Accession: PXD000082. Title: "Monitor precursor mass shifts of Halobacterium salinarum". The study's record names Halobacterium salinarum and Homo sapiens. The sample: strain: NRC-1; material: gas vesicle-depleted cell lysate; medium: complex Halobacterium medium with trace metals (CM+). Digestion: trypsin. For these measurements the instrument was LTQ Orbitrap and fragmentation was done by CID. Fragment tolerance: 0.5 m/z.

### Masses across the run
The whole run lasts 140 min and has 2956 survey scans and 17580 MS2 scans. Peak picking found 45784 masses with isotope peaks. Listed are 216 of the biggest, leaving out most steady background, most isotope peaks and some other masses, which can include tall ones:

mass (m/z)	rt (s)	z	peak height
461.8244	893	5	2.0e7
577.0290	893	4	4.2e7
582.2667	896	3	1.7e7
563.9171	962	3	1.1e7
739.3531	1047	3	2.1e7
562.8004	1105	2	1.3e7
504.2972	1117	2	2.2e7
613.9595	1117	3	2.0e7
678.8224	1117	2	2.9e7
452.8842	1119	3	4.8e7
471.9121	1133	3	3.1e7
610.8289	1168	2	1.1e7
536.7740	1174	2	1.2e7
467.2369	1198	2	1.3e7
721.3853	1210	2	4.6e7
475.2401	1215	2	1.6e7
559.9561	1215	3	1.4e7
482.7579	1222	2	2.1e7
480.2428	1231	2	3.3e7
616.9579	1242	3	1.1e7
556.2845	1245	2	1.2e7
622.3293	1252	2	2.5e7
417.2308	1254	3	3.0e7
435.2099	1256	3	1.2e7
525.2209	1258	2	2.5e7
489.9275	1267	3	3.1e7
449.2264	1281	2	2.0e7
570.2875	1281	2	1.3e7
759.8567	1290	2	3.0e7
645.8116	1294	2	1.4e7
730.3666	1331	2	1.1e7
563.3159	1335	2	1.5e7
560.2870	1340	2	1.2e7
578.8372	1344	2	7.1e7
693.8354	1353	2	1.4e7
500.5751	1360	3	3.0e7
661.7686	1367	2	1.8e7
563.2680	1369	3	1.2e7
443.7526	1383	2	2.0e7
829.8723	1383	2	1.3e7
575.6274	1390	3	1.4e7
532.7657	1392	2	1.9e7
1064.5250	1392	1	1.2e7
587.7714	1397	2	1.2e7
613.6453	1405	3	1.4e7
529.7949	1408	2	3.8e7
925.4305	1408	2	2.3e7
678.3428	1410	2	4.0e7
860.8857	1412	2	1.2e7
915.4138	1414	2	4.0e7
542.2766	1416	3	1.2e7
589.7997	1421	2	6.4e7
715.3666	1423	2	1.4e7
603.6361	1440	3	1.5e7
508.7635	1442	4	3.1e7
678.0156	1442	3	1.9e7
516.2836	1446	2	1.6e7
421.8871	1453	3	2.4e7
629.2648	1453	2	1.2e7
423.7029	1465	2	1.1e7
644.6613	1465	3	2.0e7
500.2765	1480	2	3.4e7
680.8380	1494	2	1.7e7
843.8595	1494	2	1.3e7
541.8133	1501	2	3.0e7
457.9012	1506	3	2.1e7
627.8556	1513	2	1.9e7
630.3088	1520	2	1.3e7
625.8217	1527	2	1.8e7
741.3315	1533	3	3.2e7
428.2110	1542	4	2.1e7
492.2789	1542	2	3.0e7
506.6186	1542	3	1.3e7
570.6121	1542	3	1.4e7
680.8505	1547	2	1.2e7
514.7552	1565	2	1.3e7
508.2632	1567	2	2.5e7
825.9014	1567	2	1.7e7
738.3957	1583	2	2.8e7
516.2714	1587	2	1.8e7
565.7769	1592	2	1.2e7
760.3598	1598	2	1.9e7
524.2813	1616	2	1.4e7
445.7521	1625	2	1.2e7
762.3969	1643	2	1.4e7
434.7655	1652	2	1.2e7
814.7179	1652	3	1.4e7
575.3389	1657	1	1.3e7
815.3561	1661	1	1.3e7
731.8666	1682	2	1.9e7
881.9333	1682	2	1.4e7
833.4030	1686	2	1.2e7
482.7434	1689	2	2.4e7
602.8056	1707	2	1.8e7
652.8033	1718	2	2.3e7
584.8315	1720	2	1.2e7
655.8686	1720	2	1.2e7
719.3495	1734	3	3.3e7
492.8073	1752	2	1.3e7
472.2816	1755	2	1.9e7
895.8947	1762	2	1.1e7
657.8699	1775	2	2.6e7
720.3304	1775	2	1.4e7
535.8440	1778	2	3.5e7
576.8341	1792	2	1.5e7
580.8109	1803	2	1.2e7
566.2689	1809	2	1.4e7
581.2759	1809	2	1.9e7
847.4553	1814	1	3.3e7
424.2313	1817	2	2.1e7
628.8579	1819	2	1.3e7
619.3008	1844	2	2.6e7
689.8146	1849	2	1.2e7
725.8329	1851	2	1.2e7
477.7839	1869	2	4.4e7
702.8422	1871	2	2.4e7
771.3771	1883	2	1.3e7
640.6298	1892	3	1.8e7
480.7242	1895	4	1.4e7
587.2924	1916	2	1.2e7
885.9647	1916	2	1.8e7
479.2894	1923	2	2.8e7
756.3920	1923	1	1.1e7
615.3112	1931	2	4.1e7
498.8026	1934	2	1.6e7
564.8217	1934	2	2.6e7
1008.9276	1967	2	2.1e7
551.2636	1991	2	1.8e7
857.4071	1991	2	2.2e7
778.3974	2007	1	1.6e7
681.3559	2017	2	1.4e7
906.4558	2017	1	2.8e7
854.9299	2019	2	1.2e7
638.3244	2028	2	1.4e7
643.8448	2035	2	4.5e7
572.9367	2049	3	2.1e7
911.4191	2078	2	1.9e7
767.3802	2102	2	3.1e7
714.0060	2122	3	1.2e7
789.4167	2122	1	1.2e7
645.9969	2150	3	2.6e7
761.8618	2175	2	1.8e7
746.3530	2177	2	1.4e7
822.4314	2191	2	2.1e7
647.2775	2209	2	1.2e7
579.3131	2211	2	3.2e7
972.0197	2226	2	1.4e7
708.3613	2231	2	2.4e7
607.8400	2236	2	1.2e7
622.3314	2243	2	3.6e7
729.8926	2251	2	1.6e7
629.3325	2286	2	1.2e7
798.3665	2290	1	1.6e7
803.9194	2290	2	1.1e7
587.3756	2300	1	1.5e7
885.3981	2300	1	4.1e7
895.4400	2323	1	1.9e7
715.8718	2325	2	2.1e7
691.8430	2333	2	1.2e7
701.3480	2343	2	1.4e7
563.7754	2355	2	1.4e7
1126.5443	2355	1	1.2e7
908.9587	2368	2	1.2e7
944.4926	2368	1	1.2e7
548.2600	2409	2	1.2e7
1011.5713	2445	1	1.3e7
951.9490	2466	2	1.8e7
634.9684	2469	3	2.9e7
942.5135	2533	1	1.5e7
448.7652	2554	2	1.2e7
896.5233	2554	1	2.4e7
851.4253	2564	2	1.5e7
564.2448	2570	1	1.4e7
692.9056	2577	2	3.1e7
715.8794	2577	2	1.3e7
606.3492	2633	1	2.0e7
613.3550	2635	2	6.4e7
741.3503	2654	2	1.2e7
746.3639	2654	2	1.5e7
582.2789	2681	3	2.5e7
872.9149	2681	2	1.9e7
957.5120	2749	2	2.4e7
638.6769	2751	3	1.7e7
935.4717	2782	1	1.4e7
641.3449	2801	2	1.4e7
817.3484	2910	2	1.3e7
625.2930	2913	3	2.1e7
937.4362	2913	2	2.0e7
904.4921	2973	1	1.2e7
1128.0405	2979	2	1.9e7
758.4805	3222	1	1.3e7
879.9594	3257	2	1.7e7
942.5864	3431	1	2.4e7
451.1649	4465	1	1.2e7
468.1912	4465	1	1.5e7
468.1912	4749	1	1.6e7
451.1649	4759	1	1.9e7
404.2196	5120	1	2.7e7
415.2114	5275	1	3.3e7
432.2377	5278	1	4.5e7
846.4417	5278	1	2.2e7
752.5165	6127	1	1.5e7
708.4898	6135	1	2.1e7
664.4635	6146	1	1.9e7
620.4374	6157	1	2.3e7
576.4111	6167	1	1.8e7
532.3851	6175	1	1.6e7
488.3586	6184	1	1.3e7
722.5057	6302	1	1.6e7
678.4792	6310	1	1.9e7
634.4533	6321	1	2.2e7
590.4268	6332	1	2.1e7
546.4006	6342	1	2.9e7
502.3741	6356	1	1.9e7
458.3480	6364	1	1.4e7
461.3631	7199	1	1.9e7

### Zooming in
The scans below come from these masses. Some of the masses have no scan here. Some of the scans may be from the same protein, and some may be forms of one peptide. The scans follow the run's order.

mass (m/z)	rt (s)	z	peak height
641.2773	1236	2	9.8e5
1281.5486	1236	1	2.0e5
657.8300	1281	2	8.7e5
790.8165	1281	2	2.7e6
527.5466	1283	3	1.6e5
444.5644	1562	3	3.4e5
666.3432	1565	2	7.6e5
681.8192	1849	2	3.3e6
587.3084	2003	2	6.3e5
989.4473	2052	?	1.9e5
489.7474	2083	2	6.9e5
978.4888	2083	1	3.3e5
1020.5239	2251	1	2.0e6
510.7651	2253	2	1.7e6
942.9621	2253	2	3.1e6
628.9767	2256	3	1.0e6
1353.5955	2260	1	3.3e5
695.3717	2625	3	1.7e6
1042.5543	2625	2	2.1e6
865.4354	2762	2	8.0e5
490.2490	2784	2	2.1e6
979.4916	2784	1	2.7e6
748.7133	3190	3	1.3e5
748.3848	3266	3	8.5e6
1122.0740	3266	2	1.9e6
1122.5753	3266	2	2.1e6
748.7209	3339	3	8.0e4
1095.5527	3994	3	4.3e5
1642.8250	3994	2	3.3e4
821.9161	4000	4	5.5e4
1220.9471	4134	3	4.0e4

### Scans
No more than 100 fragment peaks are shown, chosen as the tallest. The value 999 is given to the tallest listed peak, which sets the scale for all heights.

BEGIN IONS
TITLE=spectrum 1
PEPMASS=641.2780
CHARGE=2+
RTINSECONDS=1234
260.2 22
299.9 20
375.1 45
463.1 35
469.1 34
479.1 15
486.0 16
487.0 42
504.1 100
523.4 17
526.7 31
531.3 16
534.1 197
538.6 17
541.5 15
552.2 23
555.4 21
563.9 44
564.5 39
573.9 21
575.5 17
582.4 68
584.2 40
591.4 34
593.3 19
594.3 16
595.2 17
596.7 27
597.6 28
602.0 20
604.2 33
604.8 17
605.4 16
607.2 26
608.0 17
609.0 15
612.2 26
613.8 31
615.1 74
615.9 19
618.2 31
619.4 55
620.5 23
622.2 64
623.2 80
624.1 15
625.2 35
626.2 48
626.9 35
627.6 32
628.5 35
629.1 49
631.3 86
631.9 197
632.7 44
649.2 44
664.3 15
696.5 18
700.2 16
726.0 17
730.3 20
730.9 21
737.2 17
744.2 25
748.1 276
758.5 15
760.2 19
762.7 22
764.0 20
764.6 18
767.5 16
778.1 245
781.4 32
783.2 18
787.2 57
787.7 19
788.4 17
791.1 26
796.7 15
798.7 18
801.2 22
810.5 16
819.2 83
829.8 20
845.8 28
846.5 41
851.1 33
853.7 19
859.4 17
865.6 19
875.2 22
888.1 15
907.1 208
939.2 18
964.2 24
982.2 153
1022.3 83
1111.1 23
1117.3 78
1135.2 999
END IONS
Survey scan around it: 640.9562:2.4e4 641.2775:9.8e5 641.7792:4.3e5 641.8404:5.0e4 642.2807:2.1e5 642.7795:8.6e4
Peak identities: y2 260.2 | y3 375.1 | b4 463.1 | y4-NH3 487.0 | y4 504.1 | b5 534.1 | y5-H2O 615.1 | b6-H2O 631.3 | precursor-H2O++ 631.9 | b6 649.2 | y6 748.1 | b7 778.1 | y7-H2O 801.2 | y7 819.2 | b8 907.1 | y8-H2O 964.2 | y8 982.2 | b9 1022.3 | y9 1111.1 | b10-H2O 1117.3 | b10 1135.2
Putative IDs:
* AVEYADEEDIQ (99%)
Protein: Succinate--CoA ligase [ADP-forming] subunit beta (sucC, Q9HPP1)

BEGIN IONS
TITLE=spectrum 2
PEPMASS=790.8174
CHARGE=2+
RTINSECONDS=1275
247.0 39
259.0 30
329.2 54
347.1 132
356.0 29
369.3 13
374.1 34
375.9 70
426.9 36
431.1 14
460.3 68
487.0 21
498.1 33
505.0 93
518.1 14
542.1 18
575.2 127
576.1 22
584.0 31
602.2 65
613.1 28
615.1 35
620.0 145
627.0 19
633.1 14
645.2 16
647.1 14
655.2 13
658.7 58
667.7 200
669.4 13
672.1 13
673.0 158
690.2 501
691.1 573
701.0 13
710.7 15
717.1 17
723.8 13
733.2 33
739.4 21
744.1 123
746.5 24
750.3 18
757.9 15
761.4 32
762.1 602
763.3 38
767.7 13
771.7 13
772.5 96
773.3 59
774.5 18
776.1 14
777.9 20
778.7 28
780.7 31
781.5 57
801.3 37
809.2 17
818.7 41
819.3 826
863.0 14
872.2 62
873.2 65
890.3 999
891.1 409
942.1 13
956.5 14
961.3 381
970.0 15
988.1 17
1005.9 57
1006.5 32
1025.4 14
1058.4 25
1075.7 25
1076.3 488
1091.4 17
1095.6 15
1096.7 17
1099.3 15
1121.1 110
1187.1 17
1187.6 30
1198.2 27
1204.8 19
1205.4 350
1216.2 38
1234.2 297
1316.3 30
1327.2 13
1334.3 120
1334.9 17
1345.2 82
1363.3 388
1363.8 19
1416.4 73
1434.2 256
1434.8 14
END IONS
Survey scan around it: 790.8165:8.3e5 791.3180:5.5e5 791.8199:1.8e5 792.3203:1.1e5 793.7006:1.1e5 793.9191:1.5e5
Peak identities: b2 247.0 | y3 347.1 | b3 375.9 | y4 460.3 | b4-H2O 487.0 | b4 505.0 | y5 575.2 | y5 13C 576.1 | b5 620.0 | y12++ 667.7 | b6-H2O 673.0 | y6 690.2 | b6 691.1 | y13++ 733.2 | b7-H2O 744.1 | b7 762.1 | b7 13C 763.3 | y7-H2O 801.3 | y7 819.3 | y8-H2O 872.2 | y8 890.3 | y9 961.3 | y10-H2O 1058.4 | y10 1076.3 | b10 1121.1 | y11 1205.4 | b11-H2O 1216.2 | b11 1234.2 | y12-H2O 1316.3 | y12 1334.3 | b12-H2O 1345.2 | b12 1363.3 | b13-H2O 1416.4 | b13 1434.2
Putative IDs:
* DMEEDAAEDDLEAK (99%)
Protein: Succinate--CoA ligase [ADP-forming] subunit beta (sucC, Q9HPP1)

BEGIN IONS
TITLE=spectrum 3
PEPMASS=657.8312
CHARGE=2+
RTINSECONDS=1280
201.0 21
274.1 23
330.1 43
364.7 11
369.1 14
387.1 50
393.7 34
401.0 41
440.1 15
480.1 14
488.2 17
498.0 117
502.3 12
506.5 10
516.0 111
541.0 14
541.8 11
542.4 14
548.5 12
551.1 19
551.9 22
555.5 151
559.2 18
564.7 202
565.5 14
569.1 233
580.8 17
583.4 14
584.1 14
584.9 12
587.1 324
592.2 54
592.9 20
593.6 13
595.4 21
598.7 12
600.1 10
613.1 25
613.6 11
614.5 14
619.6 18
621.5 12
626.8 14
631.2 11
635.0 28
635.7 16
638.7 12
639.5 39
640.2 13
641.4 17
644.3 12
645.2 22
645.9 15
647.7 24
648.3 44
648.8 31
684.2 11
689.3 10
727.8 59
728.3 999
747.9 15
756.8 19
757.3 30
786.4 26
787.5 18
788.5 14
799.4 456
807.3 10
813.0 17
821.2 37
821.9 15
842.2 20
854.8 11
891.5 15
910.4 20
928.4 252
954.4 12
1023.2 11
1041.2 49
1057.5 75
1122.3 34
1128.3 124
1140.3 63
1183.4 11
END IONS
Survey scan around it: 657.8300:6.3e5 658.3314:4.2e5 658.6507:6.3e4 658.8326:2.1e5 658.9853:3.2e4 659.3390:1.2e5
Peak identities: y2 274.1 | b5-H2O 498.0 | b5 516.0 | y10++ 564.7 | b6-H2O 569.1 | b6 587.1 | precursor-H2O++ 648.8 | y6 728.3 | y7 799.4 | y8 928.4 | b10 1041.2 | y9 1057.5 | b11-H2O 1122.3 | y10 1128.3 | b11 1140.3
Putative IDs:
* SVAEEAPEDIVR (99%)
Protein: Succinate--CoA ligase [ADP-forming] subunit beta (sucC, Q9HPP1)

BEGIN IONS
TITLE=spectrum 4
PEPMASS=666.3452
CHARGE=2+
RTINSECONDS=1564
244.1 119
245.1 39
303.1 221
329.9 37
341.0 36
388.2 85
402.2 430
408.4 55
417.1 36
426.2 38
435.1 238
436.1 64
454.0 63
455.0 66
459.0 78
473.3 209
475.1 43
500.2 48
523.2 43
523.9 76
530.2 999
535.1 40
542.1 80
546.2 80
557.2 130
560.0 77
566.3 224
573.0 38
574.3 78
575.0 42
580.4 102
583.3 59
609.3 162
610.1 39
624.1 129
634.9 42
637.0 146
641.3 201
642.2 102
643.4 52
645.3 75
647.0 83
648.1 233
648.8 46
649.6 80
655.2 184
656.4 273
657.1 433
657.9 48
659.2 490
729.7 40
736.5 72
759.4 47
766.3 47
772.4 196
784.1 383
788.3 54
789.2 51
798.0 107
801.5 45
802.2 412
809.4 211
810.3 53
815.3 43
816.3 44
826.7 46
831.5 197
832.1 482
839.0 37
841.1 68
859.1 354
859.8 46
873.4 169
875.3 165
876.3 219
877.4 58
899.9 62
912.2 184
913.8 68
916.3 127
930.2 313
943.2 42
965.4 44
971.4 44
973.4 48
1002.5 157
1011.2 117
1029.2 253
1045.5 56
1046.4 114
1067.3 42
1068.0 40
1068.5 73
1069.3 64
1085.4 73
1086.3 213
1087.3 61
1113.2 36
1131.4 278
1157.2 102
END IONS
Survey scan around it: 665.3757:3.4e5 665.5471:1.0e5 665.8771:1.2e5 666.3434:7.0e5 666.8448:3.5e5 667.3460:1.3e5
Peak identities: y2 303.1 | y3 402.2 | b4 459.0 | y4 473.3 | y5 530.2 | b5-H2O 542.1 | y10++ 566.3 | b6-H2O 655.2 | precursor-H2O++ 657.1 | y6 659.2 | y7 772.4 | b7-H2O 784.1 | b7 802.2 | b8 859.1 | y8 873.4 | b9-H2O 912.2 | b9 930.2 | y9 1002.5 | b10 1029.2 | y10 1131.4
Putative IDs:
* TVEETLEGAVQR (99%)
Protein: Succinate--CoA ligase [ADP-forming] subunit beta (sucC, Q9HPP1)

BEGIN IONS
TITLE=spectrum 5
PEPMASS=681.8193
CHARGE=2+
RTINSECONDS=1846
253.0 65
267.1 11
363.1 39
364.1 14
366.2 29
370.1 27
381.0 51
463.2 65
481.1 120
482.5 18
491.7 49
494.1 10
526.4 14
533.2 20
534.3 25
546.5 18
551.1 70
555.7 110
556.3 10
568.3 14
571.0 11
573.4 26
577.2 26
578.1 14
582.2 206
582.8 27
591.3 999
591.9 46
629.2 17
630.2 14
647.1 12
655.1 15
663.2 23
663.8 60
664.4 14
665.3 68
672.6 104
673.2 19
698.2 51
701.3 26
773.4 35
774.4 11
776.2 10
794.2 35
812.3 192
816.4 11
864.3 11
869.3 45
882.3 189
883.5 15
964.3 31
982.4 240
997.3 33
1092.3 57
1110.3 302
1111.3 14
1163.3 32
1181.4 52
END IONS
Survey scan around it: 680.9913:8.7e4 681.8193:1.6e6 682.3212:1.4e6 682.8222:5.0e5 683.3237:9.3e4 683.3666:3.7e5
Peak identities: y2 253.0 | y3-H2O 363.1 | b3 366.2 | y3 381.0 | b4-H2O 463.2 | b4 481.1 | y4 494.1 | y5-H2O 533.2 | y5 551.1 | b10++ 555.7 | b11-H2O++ 582.2 | b11++ 591.3 | b6 665.3 | precursor-H2O++ 672.6 | y6 698.2 | b7-H2O 794.2 | b7 812.3 | b8 869.3 | y8 882.3 | y8 13C 883.5 | b9-H2O 964.3 | b9 982.4 | y9 997.3 | b10-H2O 1092.3 | b10 1110.3 | b10 13C 1111.3 | b11 1181.4
Putative IDs:
* EHVDPSFGLQAY (99%)
Protein: Succinate--CoA ligase [ADP-forming] subunit beta (sucC, Q9HPP1)

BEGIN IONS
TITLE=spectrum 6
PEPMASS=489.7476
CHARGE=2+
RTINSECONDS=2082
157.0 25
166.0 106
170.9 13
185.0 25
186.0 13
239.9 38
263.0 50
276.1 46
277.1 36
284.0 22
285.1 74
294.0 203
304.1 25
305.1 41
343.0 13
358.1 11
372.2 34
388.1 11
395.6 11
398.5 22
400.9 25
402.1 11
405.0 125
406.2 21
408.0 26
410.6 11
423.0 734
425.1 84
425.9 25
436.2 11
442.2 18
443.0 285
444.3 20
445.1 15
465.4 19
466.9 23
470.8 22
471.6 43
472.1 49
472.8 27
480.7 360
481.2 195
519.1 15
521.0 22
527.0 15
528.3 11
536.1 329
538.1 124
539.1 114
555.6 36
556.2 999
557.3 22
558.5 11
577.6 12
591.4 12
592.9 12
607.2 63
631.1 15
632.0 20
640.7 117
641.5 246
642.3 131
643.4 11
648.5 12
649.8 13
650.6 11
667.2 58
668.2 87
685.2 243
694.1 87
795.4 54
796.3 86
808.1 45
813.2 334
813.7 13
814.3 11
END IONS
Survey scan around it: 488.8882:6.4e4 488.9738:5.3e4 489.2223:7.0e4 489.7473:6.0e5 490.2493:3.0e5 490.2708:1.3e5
Peak identities: y1 166.0 | b3 285.1 | y2 294.0 | y3-H2O 405.0 | y3-H2O 13C 406.2 | y3 423.0 | b5-H2O 425.1 | b5-H2O 13C 425.9 | b5 443.0 | precursor-H2O++ 480.7 | y4 536.1 | b6-H2O 538.1 | b6 556.2 | b6 13C 557.3 | y5 607.2 | b7-H2O 667.2 | b7-NH3 668.2 | b7 685.2 | y6 694.1 | b8-H2O 795.4 | b8-NH3 796.3 | b8 813.2
Putative IDs:
* GINSALEQF (99%)
Protein: Succinate--CoA ligase [ADP-forming] subunit beta (sucC, Q9HPP1)

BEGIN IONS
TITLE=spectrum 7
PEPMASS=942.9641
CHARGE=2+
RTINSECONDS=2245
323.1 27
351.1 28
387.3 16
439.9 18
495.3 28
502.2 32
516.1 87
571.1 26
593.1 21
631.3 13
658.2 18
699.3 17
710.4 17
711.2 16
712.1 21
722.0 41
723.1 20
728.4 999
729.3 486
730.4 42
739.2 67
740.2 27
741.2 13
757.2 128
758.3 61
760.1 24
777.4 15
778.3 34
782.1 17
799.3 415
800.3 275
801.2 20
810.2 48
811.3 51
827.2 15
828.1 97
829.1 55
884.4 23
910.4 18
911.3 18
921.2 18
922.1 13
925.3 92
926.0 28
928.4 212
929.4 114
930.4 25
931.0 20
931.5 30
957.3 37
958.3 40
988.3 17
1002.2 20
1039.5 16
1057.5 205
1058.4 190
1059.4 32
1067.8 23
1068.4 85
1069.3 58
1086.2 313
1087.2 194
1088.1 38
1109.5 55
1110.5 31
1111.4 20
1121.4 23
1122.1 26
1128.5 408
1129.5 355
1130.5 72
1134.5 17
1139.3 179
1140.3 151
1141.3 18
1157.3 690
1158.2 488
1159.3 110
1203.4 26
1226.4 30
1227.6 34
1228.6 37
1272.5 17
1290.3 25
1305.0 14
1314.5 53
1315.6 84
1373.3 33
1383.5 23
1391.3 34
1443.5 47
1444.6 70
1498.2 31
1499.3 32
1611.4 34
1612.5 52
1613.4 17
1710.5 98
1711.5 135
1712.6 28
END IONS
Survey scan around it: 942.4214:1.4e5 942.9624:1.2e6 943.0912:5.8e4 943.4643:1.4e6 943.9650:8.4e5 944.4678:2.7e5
Relative to scan 3, this peptide measures about 570.27 Da heavier. The peaks in common include that scan's y6, y7, y8, y9 and y10. Shifted by that mass: that scan's b5 to 1086.2 (b11 here), b6 to 1157.3 (b12 here), b10 to 1611.4 (b16 here), b11 to 1710.5 (b17 here).
Peak identities: y4 502.2 | b6 571.1 | y5 631.3 | y6 728.4 | y6 13C 729.3 | b8-H2O 739.2 | b8-H2O 13C 740.2 | b8 757.2 | b8 13C 758.3 | y7 799.3 | y7 13C 800.3 | b9-H2O 810.2 | b9 828.1 | b9 13C 829.1 | y8 928.4 | y8 13C 929.4 | b10 957.3 | y9 1057.5 | b11-H2O 1068.4 | b11-H2O 13C 1069.3 | b11 1086.2 | b11 13C 1087.2 | y10 1128.5 | y10 13C 1129.5 | b12-H2O 1139.3 | b12-H2O 13C 1140.3 | b12 1157.3 | b12 13C 1158.2 | y11 1227.6 | y12 1314.5 | b14 1383.5 | y13 1443.5 | b16 1611.4 | b17 1710.5
Putative IDs:
* GGVDIESVAEEAPEDIVR (99%)
Protein: Succinate--CoA ligase [ADP-forming] subunit beta (sucC, Q9HPP1)

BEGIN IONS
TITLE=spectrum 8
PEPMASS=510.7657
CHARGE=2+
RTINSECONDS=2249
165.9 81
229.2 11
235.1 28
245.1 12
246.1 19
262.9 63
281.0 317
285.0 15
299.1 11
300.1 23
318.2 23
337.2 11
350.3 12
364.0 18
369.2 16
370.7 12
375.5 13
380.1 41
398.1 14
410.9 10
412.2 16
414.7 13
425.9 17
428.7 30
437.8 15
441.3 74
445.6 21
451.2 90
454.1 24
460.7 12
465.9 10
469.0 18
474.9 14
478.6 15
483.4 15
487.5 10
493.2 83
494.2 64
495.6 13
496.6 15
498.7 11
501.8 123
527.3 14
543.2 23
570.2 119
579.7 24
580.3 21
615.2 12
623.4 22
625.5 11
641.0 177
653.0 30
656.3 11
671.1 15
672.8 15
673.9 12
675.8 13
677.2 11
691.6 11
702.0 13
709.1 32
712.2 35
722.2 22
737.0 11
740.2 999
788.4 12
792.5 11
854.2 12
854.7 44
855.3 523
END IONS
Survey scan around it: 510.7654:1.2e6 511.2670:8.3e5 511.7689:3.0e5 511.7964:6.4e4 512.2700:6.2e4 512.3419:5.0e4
Peak identities: y1 165.9 | y2-H2O 262.9 | y2 281.0 | y3 380.1 | b4 441.3 | y4 451.2 | precursor-H2O++ 501.8 | b5 570.2 | b6 641.0 | y6 709.1 | a7 712.2 | b7-H2O 722.2 | b7 740.2 | b8 855.3
Putative IDs:
* VLVEEAVDF (99%)
Protein: Succinate--CoA ligase [ADP-forming] subunit beta (sucC, Q9HPP1)

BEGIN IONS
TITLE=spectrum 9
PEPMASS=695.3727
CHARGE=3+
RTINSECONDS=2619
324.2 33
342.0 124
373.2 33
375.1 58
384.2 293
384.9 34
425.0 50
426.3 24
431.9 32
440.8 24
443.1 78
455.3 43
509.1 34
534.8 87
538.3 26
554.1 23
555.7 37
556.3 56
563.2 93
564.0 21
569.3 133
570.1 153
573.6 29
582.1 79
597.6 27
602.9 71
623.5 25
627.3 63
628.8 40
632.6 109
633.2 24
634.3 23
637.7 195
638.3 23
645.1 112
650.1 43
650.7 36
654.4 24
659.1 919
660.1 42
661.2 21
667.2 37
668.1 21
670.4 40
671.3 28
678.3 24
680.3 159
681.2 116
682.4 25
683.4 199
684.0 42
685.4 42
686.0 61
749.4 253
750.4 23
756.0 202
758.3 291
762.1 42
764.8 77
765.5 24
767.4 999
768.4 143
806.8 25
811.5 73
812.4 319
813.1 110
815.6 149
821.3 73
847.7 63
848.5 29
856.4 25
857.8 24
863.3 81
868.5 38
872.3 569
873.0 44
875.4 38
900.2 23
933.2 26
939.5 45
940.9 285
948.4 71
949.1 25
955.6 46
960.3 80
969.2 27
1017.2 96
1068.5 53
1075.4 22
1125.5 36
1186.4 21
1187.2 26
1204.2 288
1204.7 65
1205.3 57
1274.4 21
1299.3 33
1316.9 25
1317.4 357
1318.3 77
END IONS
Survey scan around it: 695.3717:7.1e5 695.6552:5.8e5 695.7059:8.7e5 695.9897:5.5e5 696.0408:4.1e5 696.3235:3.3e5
Peak identities: y3 373.2 | y7++ 384.2 | b5 443.1 | b6 556.3 | y10++ 563.2 | y5 569.3 | b12++ 659.1 | b7-H2O 667.2 | b14-H2O++ or y7-H2O 749.4 | y13-H2O++ 756.0 | b14++ 758.3 | y13++ 764.8 | y7 767.4 | y7 13C 768.4 | y14-H2O++ 812.4 | y14++ 821.3 | y8-NH3 863.3 | b9 960.3 | b10 1075.4 | b11 1204.2 | b12 1317.4 | b12 13C 1318.3
Putative IDs:
* GINSALEQFDEIPTPVVVR (99%)
Protein: Succinate--CoA ligase [ADP-forming] subunit beta (sucC, Q9HPP1)

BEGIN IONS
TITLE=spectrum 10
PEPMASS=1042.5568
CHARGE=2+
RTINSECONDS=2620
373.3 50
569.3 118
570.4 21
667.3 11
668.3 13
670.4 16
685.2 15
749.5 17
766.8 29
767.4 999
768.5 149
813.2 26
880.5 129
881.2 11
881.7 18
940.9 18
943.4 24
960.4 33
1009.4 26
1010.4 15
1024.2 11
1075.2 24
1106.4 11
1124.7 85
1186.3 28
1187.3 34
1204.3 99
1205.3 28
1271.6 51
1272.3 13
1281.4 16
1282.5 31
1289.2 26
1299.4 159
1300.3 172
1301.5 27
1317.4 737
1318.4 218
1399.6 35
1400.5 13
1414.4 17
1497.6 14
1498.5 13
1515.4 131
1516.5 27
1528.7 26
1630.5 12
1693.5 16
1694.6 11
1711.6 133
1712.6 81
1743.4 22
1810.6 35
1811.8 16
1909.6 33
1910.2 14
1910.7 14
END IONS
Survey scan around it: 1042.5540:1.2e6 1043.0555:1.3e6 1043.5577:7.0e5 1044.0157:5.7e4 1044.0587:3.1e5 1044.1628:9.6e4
Same neutral mass as scan 9, at another charge and at about the same time. Shared peaks include that scan's b9, b10, b11, b12, y3, y5 and y7.
Peak identities: y3 373.3 | y5 569.3 | y5 13C 570.4 | y7 767.4 | y7 13C 768.5 | b8 813.2 | y8 880.5 | b9-NH3 943.4 | b9 960.4 | y9 1009.4 | y9 13C 1010.4 | b10 1075.2 | y10 1124.7 | b11-H2O 1186.3 | b11-NH3 1187.3 | b11 1204.3 | b11 13C 1205.3 | y11 1271.6 | b12-H2O 1299.4 | b12-NH3 1300.3 | b12-NH3 13C 1301.5 | b12 1317.4 | b12 13C 1318.4 | y12 1399.6 | y12 13C 1400.5 | b14 1515.4 | b14 13C 1516.5 | y13 1528.7 | b16 1711.6 | b17 1810.6 | b17 13C 1811.8 | b18 1909.6
Putative IDs:
* GINSALEQFDEIPTPVVVR (99%)
Protein: Succinate--CoA ligase [ADP-forming] subunit beta (sucC, Q9HPP1)

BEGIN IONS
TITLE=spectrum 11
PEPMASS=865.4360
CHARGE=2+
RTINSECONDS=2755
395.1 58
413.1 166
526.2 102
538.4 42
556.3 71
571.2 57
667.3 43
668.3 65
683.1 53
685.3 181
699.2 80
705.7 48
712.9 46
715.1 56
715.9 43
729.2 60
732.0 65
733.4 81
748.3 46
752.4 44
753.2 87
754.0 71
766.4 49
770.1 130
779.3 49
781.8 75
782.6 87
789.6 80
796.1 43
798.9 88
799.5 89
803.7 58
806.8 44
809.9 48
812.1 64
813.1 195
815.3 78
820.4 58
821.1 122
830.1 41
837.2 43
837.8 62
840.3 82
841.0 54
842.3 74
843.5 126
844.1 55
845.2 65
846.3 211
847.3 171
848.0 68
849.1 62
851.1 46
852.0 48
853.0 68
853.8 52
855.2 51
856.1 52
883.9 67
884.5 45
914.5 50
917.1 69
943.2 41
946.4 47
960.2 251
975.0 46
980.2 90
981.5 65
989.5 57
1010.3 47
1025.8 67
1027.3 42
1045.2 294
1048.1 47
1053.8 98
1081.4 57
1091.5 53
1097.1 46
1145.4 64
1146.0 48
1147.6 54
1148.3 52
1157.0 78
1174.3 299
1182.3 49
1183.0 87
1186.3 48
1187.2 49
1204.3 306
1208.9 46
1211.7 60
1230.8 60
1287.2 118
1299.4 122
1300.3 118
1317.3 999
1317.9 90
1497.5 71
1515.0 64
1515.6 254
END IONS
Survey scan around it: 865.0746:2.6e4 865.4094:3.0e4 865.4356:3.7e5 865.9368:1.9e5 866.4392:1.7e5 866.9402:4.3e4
Against scan 9, the neutral mass is about 354.24 Da lighter. Shared peaks include scan 9's b9, b11 and b12. Shifted by that mass: that scan's y7 to 413.1 (y4 here).
Peak identities: y4-H2O 395.1 | y4 413.1 | y5 526.2 | b7 685.3 | y7 770.1 | b8-NH3 796.1 | b8 813.1 | y8 917.1 | b9-NH3 943.2 | b9 960.2 | y9-H2O 1027.3 | y9 1045.2 | y10 1174.3 | b11-H2O 1186.3 | b11-NH3 1187.2 | b11 1204.3 | y11 1287.2 | b12-H2O 1299.4 | b12 1317.3 | b14-H2O 1497.5 | b14 1515.6
Putative IDs:
* GINSALEQFDEIPTPV (99%)
Protein: Succinate--CoA ligase [ADP-forming] subunit beta (sucC, Q9HPP1)

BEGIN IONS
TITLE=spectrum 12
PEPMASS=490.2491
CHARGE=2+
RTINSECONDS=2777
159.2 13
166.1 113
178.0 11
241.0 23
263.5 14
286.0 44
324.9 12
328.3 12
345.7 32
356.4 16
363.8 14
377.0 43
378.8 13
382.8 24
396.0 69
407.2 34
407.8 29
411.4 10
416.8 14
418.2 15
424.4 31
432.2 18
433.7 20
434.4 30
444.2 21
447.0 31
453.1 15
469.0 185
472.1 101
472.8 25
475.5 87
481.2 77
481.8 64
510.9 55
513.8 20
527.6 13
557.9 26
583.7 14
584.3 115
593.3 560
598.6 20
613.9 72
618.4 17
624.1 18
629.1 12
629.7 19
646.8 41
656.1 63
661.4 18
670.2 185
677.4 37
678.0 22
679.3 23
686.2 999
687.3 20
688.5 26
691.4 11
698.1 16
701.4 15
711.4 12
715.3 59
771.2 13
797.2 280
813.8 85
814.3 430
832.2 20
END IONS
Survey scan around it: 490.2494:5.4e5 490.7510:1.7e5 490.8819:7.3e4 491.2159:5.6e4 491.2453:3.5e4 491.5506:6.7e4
Peak identities: y1 166.1 | y3 396.0 | precursor-H2O++ 481.2 | b6 584.3 | b7 715.3 | b8-NH3 797.2 | b8 814.3
Putative IDs:
* VANALDMVF (98%)
Protein: Succinate--CoA ligase [ADP-forming] subunit beta (sucC, Q9HPP1)

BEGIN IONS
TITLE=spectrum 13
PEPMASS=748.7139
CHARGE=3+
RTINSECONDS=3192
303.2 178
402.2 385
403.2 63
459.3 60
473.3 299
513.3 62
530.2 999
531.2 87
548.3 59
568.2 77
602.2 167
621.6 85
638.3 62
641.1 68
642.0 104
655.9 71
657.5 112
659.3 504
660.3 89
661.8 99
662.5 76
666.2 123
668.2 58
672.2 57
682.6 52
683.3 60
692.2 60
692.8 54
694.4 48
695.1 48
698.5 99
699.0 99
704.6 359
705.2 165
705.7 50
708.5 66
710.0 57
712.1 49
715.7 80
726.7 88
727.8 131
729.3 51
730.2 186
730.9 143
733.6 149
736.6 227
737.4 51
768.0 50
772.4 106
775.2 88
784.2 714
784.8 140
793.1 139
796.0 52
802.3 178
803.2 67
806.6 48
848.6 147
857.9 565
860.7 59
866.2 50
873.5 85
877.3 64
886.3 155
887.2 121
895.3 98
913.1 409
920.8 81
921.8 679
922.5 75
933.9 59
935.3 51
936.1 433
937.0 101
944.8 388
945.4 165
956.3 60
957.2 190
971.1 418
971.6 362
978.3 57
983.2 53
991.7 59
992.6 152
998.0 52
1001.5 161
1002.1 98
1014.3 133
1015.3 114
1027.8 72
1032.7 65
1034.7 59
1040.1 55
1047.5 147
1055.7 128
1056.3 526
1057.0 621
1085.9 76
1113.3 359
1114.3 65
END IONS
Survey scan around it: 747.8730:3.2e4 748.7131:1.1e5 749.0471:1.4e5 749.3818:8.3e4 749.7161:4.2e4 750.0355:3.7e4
Compared with scan 4, this peptide measures about 912.44 Da heavier. Shared peaks include that scan's y2, y3, y4, y5, y6 and y8.
Peak identities: y2 303.2 | y3 402.2 | y3 13C 403.2 | y4 473.3 | y5 530.2 | y5 13C 531.2 | b5-H2O 568.2 | b11++ 621.6 | y6 659.3 | y6 13C 660.3 | y12++ 666.2 | b6-H2O 683.3 | y7 or y14++ 772.4 | b15++ 857.9 | y8 873.5 | b16++ 886.3 | b8-H2O 895.3 | b17-H2O++ or b8 913.1 | b17++ 921.8 | y17++ 944.8 | b18++ 971.6 | y18++ 1001.5 | b9 1014.3 | b10 1113.3 | b10 13C 1114.3
Putative IDs:
* EILN[Deamidated]DDLVTVEETLEGAVQR (95%)
Protein: Succinate--CoA ligase [ADP-forming] subunit beta (sucC, Q9HPP1)

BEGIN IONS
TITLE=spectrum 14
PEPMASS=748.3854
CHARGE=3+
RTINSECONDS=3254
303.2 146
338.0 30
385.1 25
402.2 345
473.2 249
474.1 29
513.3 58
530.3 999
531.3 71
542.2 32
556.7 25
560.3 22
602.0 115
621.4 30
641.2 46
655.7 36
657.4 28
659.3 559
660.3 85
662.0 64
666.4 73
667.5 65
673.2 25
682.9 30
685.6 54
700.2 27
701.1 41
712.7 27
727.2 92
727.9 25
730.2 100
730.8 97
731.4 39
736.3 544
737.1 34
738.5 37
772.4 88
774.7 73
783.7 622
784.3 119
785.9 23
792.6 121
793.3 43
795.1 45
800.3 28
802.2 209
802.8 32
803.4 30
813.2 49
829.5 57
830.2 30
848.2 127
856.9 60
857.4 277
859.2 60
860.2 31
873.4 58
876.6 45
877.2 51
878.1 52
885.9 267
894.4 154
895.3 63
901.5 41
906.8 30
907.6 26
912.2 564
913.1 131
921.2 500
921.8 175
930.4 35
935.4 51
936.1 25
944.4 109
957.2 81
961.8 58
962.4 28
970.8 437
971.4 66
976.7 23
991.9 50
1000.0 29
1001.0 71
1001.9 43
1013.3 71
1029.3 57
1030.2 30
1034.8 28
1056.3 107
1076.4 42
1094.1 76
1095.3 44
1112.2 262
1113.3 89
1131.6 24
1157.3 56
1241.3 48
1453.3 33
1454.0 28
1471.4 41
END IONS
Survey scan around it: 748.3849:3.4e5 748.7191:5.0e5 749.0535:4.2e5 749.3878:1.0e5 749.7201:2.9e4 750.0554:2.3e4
Against scan 13, the neutral mass is about 0.99 Da lighter. The peaks in common include that scan's y2, y3, y4, y5, y6, y8, y12++ and y17++.
Peak identities: y2 303.2 | y3 402.2 | y4 473.2 | y4 13C 474.1 | y5 530.3 | y5 13C 531.3 | y6 659.3 | y6 13C 660.3 | y12++ 666.4 | b6 700.2 | b13-H2O++ 727.2 | b13++ 736.3 | y7 772.4 | b14-H2O++ 783.7 | b14++ 792.6 | b15++ 857.4 | y8 873.4 | b16++ 885.9 | b8-H2O 894.4 | b8-H2O 13C 895.3 | b17++ 921.2 | y17++ 944.4 | b18++ 970.8 | y18++ 1001.0 | y10 1131.6
Putative IDs:
* EILNDDLVTVEETLEGAVQR (99%)
Protein: Succinate--CoA ligase [ADP-forming] subunit beta (sucC, Q9HPP1)

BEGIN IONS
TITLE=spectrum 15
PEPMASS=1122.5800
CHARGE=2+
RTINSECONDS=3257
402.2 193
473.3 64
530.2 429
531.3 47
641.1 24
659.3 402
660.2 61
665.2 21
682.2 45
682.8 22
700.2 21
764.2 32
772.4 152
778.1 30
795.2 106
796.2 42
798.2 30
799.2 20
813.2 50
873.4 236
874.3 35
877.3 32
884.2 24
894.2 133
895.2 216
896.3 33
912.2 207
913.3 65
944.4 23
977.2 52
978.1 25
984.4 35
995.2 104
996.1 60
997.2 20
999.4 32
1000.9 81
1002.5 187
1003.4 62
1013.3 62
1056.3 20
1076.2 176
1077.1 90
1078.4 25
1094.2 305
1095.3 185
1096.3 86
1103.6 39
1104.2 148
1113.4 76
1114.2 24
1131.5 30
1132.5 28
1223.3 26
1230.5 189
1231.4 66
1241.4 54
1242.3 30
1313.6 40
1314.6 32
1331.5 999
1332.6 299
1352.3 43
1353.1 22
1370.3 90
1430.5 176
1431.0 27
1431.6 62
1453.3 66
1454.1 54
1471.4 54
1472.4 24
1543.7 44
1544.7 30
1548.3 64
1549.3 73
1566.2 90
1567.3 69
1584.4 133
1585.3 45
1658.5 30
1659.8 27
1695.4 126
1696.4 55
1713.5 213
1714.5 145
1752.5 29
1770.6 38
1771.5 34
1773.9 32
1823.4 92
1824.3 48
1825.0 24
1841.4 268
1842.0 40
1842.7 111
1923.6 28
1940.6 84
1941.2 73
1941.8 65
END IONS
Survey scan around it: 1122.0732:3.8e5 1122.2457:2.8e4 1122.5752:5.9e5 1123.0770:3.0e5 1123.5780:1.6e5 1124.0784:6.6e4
Peak identities: y3 402.2 | y4 473.3 | y5 530.2 | y5 13C 531.3 | y6 659.3 | y6 13C 660.2 | b6-H2O 682.2 | b6 700.2 | y7 772.4 | b7-H2O 795.2 | b7 813.2 | y8 873.4 | y8 13C 874.3 | a8 884.2 | b8-H2O 894.2 | b8-NH3 895.2 | b8-NH3 13C 896.3 | b8 912.2 | b8 13C 913.3 | y17++ 944.4 | y9-H2O 984.4 | b9-H2O 995.2 | b9-H2O 13C 996.1 | y18++ 1000.9 | y9 1002.5 | y9 13C 1003.4 | b9 1013.3 | y10 1131.5 | y10 13C 1132.5 | y11 1230.5 | y11 13C 1231.4 | b11 1241.4 | b11 13C 1242.3 | y12-H2O 1313.6 | y12 1331.5 | y12 13C 1332.6 | b12 1370.3 | y13 1430.5 | y14 1543.7 | y14 13C 1544.7 | b15 1713.5 | b15 13C 1714.5 | b16 1770.6 | b16 13C 1771.5 | y16 1773.9
Putative IDs:
* EILNDDLVTVEETLEGAVQR picked at isotope +1 (99%)
Protein: Succinate--CoA ligase [ADP-forming] subunit beta (sucC, Q9HPP1)

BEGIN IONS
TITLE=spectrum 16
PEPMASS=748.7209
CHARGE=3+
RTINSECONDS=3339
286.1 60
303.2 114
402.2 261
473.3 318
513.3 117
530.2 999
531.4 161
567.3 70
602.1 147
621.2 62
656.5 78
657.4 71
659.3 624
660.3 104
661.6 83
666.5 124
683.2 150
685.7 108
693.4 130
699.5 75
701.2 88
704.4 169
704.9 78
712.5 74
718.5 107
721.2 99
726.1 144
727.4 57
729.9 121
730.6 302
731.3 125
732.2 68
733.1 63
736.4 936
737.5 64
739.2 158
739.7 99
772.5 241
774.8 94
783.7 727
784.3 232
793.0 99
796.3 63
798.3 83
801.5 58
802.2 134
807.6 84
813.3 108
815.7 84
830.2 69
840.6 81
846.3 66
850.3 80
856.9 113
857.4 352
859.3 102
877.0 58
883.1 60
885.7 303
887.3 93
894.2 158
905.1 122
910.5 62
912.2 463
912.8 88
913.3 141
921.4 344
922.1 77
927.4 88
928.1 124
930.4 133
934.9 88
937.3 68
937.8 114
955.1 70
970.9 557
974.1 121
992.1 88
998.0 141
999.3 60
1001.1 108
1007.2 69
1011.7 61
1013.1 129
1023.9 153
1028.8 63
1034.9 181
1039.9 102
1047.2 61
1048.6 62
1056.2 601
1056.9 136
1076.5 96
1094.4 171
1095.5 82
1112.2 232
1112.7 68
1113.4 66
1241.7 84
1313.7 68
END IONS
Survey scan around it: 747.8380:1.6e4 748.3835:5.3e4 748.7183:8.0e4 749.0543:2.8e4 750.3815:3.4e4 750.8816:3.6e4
Peak identities: y2-NH3 286.1 | y2 303.2 | y3 402.2 | y4 473.3 | y5-NH3 513.3 | y5 530.2 | b5-H2O 567.3 | y6 659.3 | y6 13C 660.3 | y12++ 666.5 | b12++ 685.7 | b13-H2O++ 727.4 | b13++ 736.4 | y7 or y14++ 772.5 | b14-H2O++ 783.7 | b14++ 793.0 | b7-NH3 796.3 | b7 813.3 | y15++ 830.2 | b15++ 857.4 | b16-H2O++ 877.0 | b16++ 885.7 | y16++ 887.3 | b17++ 921.4 | b18++ 970.9 | y18++ 1001.1 | b19++ 1034.9 | y19-H2O++ 1048.6 | b10 1112.7 | b11 1241.7 | y12-H2O 1313.7
Putative IDs:
* EILNDDLVTVEETLEGAVQR picked at isotope +1 (99%)
Protein: Succinate--CoA ligase [ADP-forming] subunit beta (sucC, Q9HPP1)

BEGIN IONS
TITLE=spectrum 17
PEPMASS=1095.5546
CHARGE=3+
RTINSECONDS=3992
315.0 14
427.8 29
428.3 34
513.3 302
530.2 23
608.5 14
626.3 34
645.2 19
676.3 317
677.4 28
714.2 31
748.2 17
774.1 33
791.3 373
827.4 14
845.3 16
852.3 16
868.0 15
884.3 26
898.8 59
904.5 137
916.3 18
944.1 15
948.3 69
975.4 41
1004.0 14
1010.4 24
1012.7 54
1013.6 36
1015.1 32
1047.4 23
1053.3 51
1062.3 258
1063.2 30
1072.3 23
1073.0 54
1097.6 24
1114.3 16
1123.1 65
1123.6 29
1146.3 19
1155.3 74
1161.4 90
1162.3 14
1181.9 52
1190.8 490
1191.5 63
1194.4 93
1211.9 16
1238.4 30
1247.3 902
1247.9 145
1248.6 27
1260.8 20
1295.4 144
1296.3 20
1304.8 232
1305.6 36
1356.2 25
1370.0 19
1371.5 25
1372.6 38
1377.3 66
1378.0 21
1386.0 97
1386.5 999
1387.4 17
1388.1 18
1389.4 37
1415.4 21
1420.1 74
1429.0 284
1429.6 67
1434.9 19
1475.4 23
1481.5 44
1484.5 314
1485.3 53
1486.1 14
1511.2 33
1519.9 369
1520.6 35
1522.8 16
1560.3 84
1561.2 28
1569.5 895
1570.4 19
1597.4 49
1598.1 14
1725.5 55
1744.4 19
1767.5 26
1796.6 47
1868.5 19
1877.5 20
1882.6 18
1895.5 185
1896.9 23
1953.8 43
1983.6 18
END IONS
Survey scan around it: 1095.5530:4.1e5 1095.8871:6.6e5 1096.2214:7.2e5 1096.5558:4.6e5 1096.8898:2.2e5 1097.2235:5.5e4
Peak identities: y5 513.3 | b7 626.3 | y6 676.3 | y6 13C 677.4 | y7 791.3 | b19++ 898.8 | y8 904.5 | b20++ 948.3 | y9 975.4 | b11 1010.4 | b22-H2O++ 1053.3 | b22++ 1062.3 | b12 1123.6 | y11 1161.4 | y11 13C 1162.3 | b25-H2O++ 1181.9 | b25++ 1190.8 | b13 1194.4 | b26-H2O++ 1238.4 | b26++ 1247.3 | b14 1295.4 | b14 13C 1296.3 | b27++ 1304.8 | y13-NH3 1372.6 | b28++ 1386.5 | y13 1389.4 | y28-H2O++ 1420.1 | y28++ 1429.0 | b16 1481.5 | b30++ 1484.5 | b31-H2O++ 1511.2 | b31++ 1519.9 | b32++ 1569.5 | b18 1725.5 | b19 1796.6 | b20 1895.5
Putative IDs:
* ADAGIPTPESALATSVDEAVEVADALDYPVAVK (99%)
Protein: Succinate--CoA ligase [ADP-forming] subunit beta (sucC, Q9HPP1)

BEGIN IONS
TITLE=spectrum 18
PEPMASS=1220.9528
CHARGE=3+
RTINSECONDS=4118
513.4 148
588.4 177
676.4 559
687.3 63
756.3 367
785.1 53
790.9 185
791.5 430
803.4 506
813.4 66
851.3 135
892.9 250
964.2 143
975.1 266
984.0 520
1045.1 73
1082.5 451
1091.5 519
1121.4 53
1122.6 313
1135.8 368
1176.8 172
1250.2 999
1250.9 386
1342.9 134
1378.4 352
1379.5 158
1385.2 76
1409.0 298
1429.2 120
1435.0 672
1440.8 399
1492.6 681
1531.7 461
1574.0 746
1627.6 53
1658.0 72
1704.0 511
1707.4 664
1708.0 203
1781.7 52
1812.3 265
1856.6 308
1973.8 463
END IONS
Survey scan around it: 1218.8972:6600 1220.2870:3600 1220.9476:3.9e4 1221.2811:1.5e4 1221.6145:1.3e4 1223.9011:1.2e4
Peak identities: y5 513.4 | y6 676.4 | y7 791.5 | b8 803.4 | b25++ 1250.2 | b27++ 1342.9 | b28++ 1378.4 | y28++ 1429.2 | b29++ 1435.0 | b30++ 1492.6 | b31++ 1574.0 | b34++ 1708.0
Putative IDs:
* EVFADAGIPTPESALATSVDEAVEVADALDYPVAVK picked at isotope +1 (60%)
Protein: Succinate--CoA ligase [ADP-forming] subunit beta (sucC, Q9HPP1), if the peptide is right

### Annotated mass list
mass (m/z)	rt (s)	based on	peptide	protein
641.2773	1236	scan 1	AVEYADEEDIQ	sucC
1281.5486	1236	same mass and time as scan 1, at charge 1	AVEYADEEDIQ	sucC
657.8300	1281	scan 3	SVAEEAPEDIVR	sucC
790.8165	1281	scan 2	DMEEDAAEDDLEAK	sucC
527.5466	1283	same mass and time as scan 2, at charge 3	DMEEDAAEDDLEAK	sucC
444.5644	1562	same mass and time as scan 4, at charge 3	TVEETLEGAVQR	sucC
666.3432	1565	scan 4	TVEETLEGAVQR	sucC
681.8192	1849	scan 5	EHVDPSFGLQAY	sucC
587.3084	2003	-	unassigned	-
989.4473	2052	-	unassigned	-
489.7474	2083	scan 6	GINSALEQF	sucC
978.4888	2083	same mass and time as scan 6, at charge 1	GINSALEQF	sucC
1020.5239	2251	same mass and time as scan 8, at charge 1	VLVEEAVDF	sucC
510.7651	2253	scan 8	VLVEEAVDF	sucC
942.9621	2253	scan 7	GGVDIESVAEEAPEDIVR	sucC
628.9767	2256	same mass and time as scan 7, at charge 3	GGVDIESVAEEAPEDIVR	sucC
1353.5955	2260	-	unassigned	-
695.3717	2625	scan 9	GINSALEQFDEIPTPVVVR	sucC
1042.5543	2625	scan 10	GINSALEQFDEIPTPVVVR	sucC
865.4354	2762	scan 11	GINSALEQFDEIPTPV	sucC
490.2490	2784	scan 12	VANALDMVF	sucC
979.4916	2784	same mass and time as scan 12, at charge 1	VANALDMVF	sucC
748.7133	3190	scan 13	EILN[Deamidated]DDLVTVEETLEGAVQR	sucC
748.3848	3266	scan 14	EILNDDLVTVEETLEGAVQR	sucC
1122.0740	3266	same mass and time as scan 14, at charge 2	EILNDDLVTVEETLEGAVQR	sucC
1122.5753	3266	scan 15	EILNDDLVTVEETLEGAVQR picked at isotope +1	sucC
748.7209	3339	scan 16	EILNDDLVTVEETLEGAVQR picked at isotope +1	sucC
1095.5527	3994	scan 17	ADAGIPTPESALATSVDEAVEVADALDYPVAVK	sucC
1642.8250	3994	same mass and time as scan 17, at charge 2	ADAGIPTPESALATSVDEAVEVADALDYPVAVK	sucC
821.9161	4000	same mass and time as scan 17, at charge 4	ADAGIPTPESALATSVDEAVEVADALDYPVAVK	sucC
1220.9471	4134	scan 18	EVFADAGIPTPESALATSVDEAVEVADALDYPVAVK picked at isotope +1 (uncertain)	sucC, if the peptide is right

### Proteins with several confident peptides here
- Scans 1, 2, 3, 4, 5, 6, 7, 8, 9, 10, 11, 12, 13, 14, 15, 16 and 17: 13 peptides of Succinate--CoA ligase [ADP-forming] subunit beta (sucC, Q9HPP1). These scans cover residues 13-45, 88-96, 121-150, 223-236, 290-298, 323-341 and 352-382 of its 382 residues. Scan 18 may belong here too.